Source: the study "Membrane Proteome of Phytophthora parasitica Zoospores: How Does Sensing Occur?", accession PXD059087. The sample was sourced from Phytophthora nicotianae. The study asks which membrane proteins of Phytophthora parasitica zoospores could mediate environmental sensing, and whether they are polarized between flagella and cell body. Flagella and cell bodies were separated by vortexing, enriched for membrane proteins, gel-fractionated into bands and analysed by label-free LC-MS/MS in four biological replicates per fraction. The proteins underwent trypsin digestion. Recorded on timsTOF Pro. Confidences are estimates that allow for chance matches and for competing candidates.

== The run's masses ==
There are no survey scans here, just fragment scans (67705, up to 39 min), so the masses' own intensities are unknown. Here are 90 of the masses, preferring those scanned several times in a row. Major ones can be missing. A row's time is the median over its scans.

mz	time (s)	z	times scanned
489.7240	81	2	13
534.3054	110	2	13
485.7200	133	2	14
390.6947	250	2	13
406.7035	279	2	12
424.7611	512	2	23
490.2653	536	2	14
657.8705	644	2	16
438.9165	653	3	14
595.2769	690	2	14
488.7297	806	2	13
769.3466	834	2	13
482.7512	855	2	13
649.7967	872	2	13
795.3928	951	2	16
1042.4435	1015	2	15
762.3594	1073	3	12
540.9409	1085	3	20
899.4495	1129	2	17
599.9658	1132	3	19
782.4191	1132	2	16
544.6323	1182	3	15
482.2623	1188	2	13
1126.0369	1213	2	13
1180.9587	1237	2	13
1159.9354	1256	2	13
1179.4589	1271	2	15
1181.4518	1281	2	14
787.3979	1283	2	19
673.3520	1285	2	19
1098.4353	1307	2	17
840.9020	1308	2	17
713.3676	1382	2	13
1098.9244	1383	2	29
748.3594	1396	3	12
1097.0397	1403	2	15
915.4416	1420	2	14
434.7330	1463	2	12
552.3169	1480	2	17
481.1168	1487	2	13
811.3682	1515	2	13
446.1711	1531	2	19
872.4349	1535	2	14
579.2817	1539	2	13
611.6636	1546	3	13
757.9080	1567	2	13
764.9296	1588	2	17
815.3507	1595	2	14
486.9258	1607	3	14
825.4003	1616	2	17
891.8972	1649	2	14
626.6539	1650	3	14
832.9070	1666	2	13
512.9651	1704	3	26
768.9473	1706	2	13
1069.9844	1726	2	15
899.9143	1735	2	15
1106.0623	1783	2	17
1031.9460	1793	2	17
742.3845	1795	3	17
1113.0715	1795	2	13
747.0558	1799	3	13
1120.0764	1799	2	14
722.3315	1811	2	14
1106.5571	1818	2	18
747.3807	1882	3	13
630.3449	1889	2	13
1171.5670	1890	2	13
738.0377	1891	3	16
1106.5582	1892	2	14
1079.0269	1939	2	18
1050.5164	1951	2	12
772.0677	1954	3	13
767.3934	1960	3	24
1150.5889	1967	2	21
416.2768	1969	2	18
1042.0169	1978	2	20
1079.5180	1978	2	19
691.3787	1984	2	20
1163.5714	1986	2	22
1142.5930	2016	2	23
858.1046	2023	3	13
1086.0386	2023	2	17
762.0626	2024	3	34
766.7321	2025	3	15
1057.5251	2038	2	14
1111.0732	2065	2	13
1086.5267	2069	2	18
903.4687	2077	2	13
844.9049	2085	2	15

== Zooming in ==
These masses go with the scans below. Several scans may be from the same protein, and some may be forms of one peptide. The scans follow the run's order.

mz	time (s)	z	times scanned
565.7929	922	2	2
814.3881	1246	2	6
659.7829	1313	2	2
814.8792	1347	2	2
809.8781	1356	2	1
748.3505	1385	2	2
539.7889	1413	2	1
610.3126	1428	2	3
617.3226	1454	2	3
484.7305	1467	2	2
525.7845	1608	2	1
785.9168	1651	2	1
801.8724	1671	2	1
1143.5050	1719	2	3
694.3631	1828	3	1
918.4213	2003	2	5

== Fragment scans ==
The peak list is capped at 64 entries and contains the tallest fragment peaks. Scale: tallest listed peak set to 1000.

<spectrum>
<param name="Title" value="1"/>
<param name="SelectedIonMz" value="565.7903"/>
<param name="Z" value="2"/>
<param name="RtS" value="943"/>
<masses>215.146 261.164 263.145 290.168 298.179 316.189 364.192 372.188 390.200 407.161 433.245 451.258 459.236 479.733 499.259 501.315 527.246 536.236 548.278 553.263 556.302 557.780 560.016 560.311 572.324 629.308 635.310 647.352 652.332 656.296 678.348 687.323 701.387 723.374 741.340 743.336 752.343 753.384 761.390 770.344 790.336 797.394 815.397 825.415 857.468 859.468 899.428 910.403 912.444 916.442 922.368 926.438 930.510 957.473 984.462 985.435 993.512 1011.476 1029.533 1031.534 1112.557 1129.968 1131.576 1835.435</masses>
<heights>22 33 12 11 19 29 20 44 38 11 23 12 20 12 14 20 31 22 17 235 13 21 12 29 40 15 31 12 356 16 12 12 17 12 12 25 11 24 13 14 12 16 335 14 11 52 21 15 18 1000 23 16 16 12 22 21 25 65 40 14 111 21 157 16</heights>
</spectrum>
Peptide call: TLTYVYENK (confident, 99%)
Identified fragments: 390.20 = y3 +ENK | 553.26 = y4 +Y | 652.33 = y5 +V | 815.40 = y6 +Y | 916.44 = y7 +T | 1029.53 = y8 +L | 316.19 = b3 +TLT | 984.46 = b8 | 372.19 = y3-H2O | 536.24 = y4-NH3 | 635.31 = y5-NH3 | 797.39 = y6-H2O | 899.43 = y7-NH3 | 298.18 = b3-H2O | 560.31 = b5-H2O | 723.37 = b6-H2O | 407.16 = internal YEN

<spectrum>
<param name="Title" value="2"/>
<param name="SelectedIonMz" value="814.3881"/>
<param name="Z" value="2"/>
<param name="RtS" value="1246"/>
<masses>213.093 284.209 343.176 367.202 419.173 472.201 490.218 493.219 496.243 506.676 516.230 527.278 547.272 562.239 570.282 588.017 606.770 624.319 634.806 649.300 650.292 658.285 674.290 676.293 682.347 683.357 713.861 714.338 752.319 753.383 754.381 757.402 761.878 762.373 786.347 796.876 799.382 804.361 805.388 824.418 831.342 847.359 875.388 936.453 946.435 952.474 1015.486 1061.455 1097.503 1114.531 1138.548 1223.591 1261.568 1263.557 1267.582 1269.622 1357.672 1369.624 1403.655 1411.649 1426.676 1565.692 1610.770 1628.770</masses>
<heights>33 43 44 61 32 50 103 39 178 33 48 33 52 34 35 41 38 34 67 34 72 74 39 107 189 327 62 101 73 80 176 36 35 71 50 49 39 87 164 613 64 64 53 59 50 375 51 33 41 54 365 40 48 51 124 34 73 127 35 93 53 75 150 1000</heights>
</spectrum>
Peptide call: TTSAEWQAASVEYGK (confident, 99%)
Identified fragments: 367.20 = y3 +YGK | 496.24 = y4 +E | 682.35 = y6 +SV | 753.38 = y7 +A | 824.42 = y8 +A | 952.47 = y9 +Q | 1138.55 = y10 +W | 1267.58 = y11 +E | 490.22 = b5 | 676.29 = b6 +W | 804.36 = b7 +Q | 875.39 = b8 +A | 946.44 = b9 +A | 1261.57 = b12 +SVE | 472.20 = b5-H2O | 658.29 = b6-H2O | 786.35 = b7-H2O | 1114.53 = b11-H2O | 805.39 = prec-H2O++

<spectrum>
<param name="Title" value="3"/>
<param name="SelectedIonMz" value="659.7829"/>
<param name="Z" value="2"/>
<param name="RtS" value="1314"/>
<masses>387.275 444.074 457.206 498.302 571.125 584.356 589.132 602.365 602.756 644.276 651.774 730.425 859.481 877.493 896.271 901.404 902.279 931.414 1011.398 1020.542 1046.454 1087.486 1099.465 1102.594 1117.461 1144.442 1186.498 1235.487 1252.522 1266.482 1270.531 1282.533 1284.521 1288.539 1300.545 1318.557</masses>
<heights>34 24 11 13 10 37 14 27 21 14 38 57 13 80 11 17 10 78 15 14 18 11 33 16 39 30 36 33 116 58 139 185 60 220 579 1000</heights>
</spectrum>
Peptide call: no peptide assigned

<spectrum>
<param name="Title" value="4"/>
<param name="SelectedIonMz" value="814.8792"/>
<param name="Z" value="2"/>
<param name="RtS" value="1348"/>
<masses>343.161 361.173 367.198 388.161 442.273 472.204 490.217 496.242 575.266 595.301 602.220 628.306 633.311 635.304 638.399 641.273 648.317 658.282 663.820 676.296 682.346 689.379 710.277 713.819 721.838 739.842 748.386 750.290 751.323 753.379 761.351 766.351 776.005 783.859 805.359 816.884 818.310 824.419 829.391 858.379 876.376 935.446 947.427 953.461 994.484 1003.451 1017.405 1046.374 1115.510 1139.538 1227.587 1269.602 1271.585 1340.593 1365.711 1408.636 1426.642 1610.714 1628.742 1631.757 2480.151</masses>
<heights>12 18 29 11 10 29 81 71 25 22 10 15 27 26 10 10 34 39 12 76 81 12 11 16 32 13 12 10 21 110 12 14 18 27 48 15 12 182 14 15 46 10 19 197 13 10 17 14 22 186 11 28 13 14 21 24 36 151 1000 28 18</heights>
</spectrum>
Against scan 2, this peptide measures about 0.98 Da heavier. Recurring here: scan 2's b5, b6, y3, y4, y6, y7 and y8. Shifted by that mass: scan 2's b8 to 876.38, y9 to 953.46, y10 to 1139.54.
Peptide call: TTSAEWQ(+0.98)AASVEYGK (confident, 99%)
Identified fragments: 367.20 = y3 +YGK | 496.24 = y4 +E | 682.35 = y6 +SV | 753.38 = y7 +A | 824.42 = y8 +A | 953.46 = y9 +Q(+0.98) | 1139.54 = y10 +W | 1426.64 = y13 +SAE | 361.17 = b4 | 490.22 = b5 +E | 676.30 = b6 +W | 876.38 = b8 +Q(+0.98)A | 935.45 = y9-H2O | 1408.64 = y13-H2O | 343.16 = b4-H2O | 472.20 = b5-H2O | 658.28 = b6-H2O | 1115.51 = b11-H2O | 1628.74 = prec

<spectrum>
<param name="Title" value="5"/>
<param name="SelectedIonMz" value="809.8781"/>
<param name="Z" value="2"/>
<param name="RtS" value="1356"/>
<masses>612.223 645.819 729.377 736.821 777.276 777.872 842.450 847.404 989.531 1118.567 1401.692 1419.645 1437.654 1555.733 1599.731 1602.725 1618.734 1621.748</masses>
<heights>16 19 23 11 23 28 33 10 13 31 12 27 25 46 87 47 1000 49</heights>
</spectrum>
Peptide call: KKEDEVLFEGDM(+15.99)Y (fairly confident, 90%)
Identified fragments: 777.28 = y6 | 729.38 = b6 | 989.53 = b8 +LF | 1118.57 = b9 +E | 645.82 = b11++ +GD | 1437.65 = b12 +M(+15.99) | 736.82 = y12-H2O++ | 1419.65 = b12-H2O | 777.87 = prec-CH4SO++ | 1618.73 = prec

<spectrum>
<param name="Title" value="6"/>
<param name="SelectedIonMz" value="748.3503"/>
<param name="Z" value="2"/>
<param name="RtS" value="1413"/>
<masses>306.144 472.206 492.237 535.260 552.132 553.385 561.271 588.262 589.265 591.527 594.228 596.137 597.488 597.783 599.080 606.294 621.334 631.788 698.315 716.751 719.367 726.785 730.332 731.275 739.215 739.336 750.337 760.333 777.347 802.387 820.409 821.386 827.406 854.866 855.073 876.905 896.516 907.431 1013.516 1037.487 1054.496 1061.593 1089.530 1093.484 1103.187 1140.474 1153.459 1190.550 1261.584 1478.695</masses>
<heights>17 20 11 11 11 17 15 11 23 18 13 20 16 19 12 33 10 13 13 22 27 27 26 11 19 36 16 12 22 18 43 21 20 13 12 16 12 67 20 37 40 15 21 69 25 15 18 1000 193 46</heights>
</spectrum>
Peptide call: SFAPGESTINDMAR (fairly confident, 90%)
Identified fragments: 820.41 = y7 | 907.43 = y8 +S | 1093.48 = y10 +GE | 1190.55 = y11 +P | 1261.58 = y12 +A | 306.14 = b3 +SFA | 589.27 = b6 +PGE | 777.35 = b8 +ST | 588.26 = y5-H2O | 802.39 = y7-H2O | 561.27 = a6 | 739.34 = prec-H2O++ | 472.21 = internal PGEST

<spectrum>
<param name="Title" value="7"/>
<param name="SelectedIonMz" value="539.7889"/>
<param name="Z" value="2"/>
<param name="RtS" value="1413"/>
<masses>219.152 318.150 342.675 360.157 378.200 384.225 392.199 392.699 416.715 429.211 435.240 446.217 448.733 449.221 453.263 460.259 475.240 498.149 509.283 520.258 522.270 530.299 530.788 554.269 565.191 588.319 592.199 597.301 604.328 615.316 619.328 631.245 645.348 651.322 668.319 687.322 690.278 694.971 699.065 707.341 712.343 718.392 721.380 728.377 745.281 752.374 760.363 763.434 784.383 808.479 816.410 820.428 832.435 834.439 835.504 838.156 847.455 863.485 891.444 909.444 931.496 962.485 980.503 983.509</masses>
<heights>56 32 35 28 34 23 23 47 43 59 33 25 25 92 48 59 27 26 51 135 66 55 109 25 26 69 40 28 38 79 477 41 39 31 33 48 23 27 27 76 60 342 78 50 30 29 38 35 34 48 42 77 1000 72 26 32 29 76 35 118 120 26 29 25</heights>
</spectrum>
Peptide call: FVNVVAGMGGK (confident, 99%)
Identified fragments: 392.20 = y4 | 449.22 = y5 +G | 520.26 = y6 +A | 619.33 = y7 +V | 718.39 = y8 +V | 832.44 = y9 +N | 460.26 = b4 | 219.15 = a2 | 530.79 = prec-H2O++ | 384.23 = internal NVVA

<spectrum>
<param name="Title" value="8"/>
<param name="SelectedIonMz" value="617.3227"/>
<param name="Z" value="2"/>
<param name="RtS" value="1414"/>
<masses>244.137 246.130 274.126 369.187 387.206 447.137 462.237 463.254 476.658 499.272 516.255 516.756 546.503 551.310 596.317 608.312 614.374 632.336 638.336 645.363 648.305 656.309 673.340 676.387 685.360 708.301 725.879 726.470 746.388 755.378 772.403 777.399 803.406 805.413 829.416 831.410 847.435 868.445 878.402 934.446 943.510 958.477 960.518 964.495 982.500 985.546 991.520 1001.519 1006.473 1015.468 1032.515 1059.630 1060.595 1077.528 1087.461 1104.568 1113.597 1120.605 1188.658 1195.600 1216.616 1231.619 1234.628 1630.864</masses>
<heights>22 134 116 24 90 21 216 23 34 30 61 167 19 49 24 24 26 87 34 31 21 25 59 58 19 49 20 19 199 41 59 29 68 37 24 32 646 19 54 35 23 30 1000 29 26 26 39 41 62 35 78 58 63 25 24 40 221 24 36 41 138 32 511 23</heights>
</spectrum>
Peptide call: C(+71.04)VITNAVWEK (leaning, 70%)
Identified fragments: 462.24 = y3 +WEK | 632.34 = y5 +AV | 746.39 = y6 +N | 847.44 = y7 +T | 960.52 = y8 +I | 274.13 = b2 +C(+71.04)V | 387.21 = b3 +I | 673.34 = b6 +TNA | 772.40 = b7 +V | 958.48 = b8 +W | 829.42 = y7-H2O | 656.31 = b6-NH3 | 755.38 = b7-NH3 | 246.13 = a2 | 608.31 = prec-H2O++

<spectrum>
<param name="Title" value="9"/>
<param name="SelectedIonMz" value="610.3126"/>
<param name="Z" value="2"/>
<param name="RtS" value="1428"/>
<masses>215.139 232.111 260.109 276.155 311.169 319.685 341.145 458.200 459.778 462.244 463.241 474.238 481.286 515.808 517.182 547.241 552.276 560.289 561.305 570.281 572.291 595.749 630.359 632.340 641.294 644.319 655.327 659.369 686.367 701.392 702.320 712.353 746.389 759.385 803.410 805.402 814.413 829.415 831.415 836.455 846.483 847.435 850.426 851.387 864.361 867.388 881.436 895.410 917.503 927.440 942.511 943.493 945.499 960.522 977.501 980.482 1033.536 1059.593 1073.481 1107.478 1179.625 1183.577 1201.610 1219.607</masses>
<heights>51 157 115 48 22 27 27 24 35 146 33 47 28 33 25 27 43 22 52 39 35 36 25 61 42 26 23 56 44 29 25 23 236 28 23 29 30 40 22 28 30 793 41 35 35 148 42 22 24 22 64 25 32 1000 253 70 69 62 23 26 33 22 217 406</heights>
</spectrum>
Peptide call: C(+57.02)VITNAVWEK (confident, 99%)
Identified fragments: 276.16 = y2 +EK | 561.31 = y4 +VW | 632.34 = y5 +A | 746.39 = y6 +N | 847.44 = y7 +T | 960.52 = y8 +I | 1059.59 = y9 +V | 260.11 = b2 +C(+57.02)V | 474.24 = b4 +IT | 829.42 = y7-H2O | 942.51 = y8-H2O | 943.49 = y8-NH3 | 570.28 = b5-H2O | 927.44 = b8-NH3 | 232.11 = a2 | 215.14 = internal IT

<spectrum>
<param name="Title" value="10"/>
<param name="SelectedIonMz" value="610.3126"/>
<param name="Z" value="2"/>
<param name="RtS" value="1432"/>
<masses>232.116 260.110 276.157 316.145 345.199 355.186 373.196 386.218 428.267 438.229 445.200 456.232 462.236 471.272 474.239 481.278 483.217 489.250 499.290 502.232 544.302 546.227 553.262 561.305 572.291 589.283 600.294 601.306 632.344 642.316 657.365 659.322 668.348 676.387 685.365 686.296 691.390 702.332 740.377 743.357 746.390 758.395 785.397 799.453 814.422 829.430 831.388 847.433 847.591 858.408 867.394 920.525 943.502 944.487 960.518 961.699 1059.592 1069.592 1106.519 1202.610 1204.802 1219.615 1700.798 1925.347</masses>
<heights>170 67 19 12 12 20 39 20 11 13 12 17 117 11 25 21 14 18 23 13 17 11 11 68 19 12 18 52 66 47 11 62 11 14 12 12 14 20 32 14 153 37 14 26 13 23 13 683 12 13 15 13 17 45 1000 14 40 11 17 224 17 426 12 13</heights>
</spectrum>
The same precursor as scan 9 and at about the same time. Shared peaks include that scan's b4, y2, y4, y5, y6, y7, y8 and y9.
Peptide call: C(+57.02)VITNAVWEK (confident, 99%)
Identified fragments: 276.16 = y2 +EK | 462.24 = y3 +W | 561.31 = y4 +V | 632.34 = y5 +A | 746.39 = y6 +N | 847.43 = y7 +T | 960.52 = y8 +I | 1059.59 = y9 +V | 260.11 = b2 +C(+57.02)V | 373.20 = b3 +I | 474.24 = b4 +T | 659.32 = b6 +NA | 758.40 = b7 +V | 944.49 = b8 +W | 829.43 = y7-H2O | 943.50 = y8-NH3 | 355.19 = b3-H2O | 456.23 = b4-H2O | 740.38 = b7-H2O | 232.12 = a2 | 345.20 = a3 | 601.31 = prec-H2O++ | 1219.62 = prec

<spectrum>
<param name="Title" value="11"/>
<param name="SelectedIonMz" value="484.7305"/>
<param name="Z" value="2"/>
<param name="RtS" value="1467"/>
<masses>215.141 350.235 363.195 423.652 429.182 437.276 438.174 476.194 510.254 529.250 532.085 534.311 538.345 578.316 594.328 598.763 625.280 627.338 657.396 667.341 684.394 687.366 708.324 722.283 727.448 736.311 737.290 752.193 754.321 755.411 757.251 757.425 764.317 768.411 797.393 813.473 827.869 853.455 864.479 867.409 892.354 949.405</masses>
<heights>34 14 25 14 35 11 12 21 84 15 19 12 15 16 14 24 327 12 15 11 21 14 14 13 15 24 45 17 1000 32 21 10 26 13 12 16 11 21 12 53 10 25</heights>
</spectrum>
Peptide call: TLEDFMGR (confident, 99%)
Identified fragments: 510.25 = y4 | 625.28 = y5 +D | 754.32 = y6 +E | 867.41 = y7 +L | 215.14 = b2 +TL | 736.31 = y6-H2O | 737.29 = y6-NH3

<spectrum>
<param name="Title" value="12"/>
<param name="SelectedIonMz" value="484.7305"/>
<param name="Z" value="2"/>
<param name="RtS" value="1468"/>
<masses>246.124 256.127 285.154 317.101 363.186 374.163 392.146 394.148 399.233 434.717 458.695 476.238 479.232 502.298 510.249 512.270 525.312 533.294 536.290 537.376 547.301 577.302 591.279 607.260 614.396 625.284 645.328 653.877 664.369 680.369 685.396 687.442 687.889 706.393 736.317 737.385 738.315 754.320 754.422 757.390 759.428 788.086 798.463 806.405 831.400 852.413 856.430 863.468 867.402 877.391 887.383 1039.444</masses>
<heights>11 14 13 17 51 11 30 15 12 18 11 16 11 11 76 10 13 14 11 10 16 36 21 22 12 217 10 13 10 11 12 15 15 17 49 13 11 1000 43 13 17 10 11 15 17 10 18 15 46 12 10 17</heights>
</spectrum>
Same precursor as scan 11 and at about the same time. The peaks in common include that scan's y4, y5, y6 and y7.
Peptide call: TLEDFMGR (confident, 99%)
Identified fragments: 363.19 = y3 +MGR | 510.25 = y4 +F | 625.28 = y5 +D | 754.32 = y6 +E | 867.40 = y7 +L | 607.26 = y5-H2O | 736.32 = y6-H2O | 392.15 = internal EDF

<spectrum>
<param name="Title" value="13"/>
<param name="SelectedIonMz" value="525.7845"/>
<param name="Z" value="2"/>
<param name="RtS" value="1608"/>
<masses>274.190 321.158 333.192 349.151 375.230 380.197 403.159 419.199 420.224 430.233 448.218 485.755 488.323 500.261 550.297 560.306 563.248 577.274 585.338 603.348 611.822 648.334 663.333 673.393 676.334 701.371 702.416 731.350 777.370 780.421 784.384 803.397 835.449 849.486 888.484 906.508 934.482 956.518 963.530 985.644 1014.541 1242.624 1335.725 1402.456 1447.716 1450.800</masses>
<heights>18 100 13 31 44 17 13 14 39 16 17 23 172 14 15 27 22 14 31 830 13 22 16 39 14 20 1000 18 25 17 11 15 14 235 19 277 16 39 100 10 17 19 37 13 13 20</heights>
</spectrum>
Peptide call: SGGFVDLTVR (confident, 99%)
Identified fragments: 274.19 = y2 +VR | 375.23 = y3 +T | 488.32 = y4 +L | 603.35 = y5 +D | 702.42 = y6 +V | 849.49 = y7 +F | 906.51 = y8 +G | 963.53 = y9 +G | 349.15 = b4 | 448.22 = b5 +V | 563.25 = b6 +D | 676.33 = b7 +L | 777.37 = b8 +T | 585.34 = y5-H2O | 888.48 = y8-H2O | 321.16 = a4 | 420.22 = a5 | 648.33 = a7

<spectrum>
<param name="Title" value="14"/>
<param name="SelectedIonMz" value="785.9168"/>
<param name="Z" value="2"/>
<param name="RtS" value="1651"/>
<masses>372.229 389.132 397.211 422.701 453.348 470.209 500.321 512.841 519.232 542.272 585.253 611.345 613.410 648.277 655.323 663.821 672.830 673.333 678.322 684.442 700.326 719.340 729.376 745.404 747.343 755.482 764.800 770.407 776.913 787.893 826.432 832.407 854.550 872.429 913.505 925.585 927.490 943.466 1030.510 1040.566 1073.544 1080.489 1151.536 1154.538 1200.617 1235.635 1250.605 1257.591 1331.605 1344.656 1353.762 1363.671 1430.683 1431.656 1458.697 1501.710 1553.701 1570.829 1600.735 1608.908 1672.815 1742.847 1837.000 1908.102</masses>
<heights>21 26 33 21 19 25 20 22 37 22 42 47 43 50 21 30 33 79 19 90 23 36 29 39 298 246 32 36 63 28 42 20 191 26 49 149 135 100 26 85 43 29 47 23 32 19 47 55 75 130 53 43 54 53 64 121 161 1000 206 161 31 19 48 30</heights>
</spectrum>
Peptide call: ILSGC(+57.02)LTSQLTYSK (confident, 99%)
Identified fragments: 397.21 = y3 +YSK | 611.35 = y5 +LT | 826.43 = y7 +SQ | 927.49 = y8 +T | 1040.57 = y9 +L | 1200.62 = y10 +C(+57.02) | 1344.66 = y12 +SG | 672.83 = y12++ | 729.38 = y13++ +L | 745.40 = b7 | 663.82 = y12-H2O++ | 943.47 = b9-NH3 | 776.91 = prec-H2O++ | 1570.83 = prec

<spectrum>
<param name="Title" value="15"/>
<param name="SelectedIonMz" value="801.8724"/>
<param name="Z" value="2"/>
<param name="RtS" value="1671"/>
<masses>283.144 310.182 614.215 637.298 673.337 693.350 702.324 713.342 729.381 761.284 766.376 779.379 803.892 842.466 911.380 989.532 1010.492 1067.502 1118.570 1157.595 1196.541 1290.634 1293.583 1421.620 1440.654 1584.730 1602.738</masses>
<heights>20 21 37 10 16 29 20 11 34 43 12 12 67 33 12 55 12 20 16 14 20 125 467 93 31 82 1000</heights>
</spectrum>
Peptide call: not identified

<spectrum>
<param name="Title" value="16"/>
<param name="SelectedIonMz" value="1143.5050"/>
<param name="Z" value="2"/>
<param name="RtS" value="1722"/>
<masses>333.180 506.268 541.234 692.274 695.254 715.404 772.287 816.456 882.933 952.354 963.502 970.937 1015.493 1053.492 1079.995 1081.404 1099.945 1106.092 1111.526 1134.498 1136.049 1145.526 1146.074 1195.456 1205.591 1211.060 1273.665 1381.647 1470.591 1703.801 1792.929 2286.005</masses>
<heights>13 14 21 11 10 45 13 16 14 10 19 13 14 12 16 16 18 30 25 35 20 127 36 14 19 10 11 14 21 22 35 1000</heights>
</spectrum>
Peptide call: EQEATDDYEEIM(+15.99)TPLTAGEK (fairly confident, 90%)
Identified fragments: 333.18 = y3 +GEK | 715.40 = y7 | 816.46 = y8 +T | 963.50 = y9 +M(+15.99) | 952.35 = b8 | 1081.40 = b9 +E | 1470.59 = b12 +EIM(+15.99) | 541.23 = b5-H2O | 1134.50 = prec-H2O++ | 2286.01 = prec

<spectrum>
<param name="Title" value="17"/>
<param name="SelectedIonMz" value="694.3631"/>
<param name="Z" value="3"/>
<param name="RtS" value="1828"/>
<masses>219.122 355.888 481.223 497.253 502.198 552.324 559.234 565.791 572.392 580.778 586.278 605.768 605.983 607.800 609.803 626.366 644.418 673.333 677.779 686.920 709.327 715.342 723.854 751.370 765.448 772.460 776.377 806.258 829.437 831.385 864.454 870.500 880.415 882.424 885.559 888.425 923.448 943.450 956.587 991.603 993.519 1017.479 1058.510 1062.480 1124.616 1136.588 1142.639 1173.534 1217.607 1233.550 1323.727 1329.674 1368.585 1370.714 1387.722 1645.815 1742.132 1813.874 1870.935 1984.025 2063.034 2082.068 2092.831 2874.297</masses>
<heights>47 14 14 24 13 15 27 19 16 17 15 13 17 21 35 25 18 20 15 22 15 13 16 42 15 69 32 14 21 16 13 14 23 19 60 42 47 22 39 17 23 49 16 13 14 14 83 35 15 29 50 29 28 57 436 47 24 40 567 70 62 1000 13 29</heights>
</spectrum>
Peptide call: PIGPASLEVSLHEGDQIYR (confident, 99%)
Identified fragments: 751.37 = y6 | 880.42 = y7 +E | 1017.48 = y8 +H | 565.79 = y9++ +L | 1217.61 = y10 +S | 1645.82 = y14 | 1813.87 = y16 +PA | 1870.94 = y17 +G | 1984.03 = y18 +I | 1387.72 = b14

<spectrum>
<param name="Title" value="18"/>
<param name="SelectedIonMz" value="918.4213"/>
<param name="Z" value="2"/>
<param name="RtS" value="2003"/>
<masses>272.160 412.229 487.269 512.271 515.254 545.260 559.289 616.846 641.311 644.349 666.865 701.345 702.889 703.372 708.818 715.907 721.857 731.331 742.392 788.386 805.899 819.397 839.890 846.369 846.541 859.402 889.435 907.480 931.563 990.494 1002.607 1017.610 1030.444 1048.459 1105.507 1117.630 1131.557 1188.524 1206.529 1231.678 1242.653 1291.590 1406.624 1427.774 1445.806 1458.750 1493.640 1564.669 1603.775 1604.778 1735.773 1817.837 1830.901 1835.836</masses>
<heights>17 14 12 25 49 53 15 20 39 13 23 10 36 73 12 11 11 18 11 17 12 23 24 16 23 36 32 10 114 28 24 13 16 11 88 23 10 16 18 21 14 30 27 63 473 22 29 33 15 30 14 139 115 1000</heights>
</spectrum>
Peptide call: TGLASDWDTTFETYTK (confident, 99%)
Identified fragments: 512.27 = y4 | 641.31 = y5 +E | 788.39 = y6 +F | 889.44 = y7 +T | 990.49 = y8 +T | 1105.51 = y9 +D | 1291.59 = y10 +W | 1406.62 = y11 +D | 1493.64 = y12 +S | 1564.67 = y13 +A | 272.16 = b3 +TGL | 545.26 = b6 +ASD | 731.33 = b7 +W | 846.37 = b8 +D | 1048.46 = b10 +TT | 1030.44 = b10-H2O | 1835.84 = prec

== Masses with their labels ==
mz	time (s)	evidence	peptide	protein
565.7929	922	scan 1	TLTYVYENK	Transmembrane protein (A0A0W8DZ60)
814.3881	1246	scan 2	TTSAEWQAASVEYGK	Uncharacterized protein (W2LLH2)
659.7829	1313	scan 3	not assigned	-
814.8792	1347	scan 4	TTSAEWQ(+0.98)AASVEYGK	Uncharacterized protein (W2LLH2)
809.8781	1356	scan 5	KKEDEVLFEGDM(+15.99)Y	Proteasome subunit beta type-1 (W2MD44)
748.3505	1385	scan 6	SFAPGESTINDMAR	Transmembrane protein (A0A0W8DZ60)
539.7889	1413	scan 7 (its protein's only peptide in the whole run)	FVNVVAGMGGK	40S ribosomal protein S30 (A0A0W8C7I3) (rests on one peptide)
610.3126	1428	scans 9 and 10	C(+57.02)VITNAVWEK	Proteasome subunit beta type-1 (W2MD44)
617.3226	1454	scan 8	C(+71.04)VITNAVWEK (uncertain)	Proteasome subunit beta type-1 (W2MD44), if the peptide is right
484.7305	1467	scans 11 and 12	TLEDFMGR	AP-4 complex subunit epsilon (A0A0W8BWE5)
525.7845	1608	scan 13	SGGFVDLTVR	AP-4 complex subunit epsilon (A0A0W8BWE5)
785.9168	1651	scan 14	ILSGC(+57.02)LTSQLTYSK	Proteasome subunit beta type-1 (W2MD44)
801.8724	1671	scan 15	not assigned	-
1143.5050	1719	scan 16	EQEATDDYEEIM(+15.99)TPLTAGEK	Proteasome subunit beta type-1 (W2MD44)
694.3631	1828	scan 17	PIGPASLEVSLHEGDQIYR	Proteasome subunit beta type-1 (W2MD44)
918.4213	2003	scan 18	TGLASDWDTTFETYTK	Proteasome subunit beta type-1 (W2MD44)

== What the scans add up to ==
- Scans 1 and 6: 2 peptides of Transmembrane protein (AM587_10005061, A0A0W8DZ60). These scans cover residues 54-67 and 110-118 of its 762 residues.
- Scans 5, 9, 10, 14, 16, 17 and 18: 6 peptides of Proteasome subunit beta type-1 (AM587_10009291, W2MD44). These scans cover residues 189-202, 222-231, 240-255, 301-320 and 328-359 of its 359 residues. Scan 8 may belong here too.
- Scans 11, 12 and 13: 2 peptides of AP-4 complex subunit epsilon (AM587_10012767, A0A0W8BWE5). These scans cover residues 1029-1036 and 1075-1084 of its 1457 residues.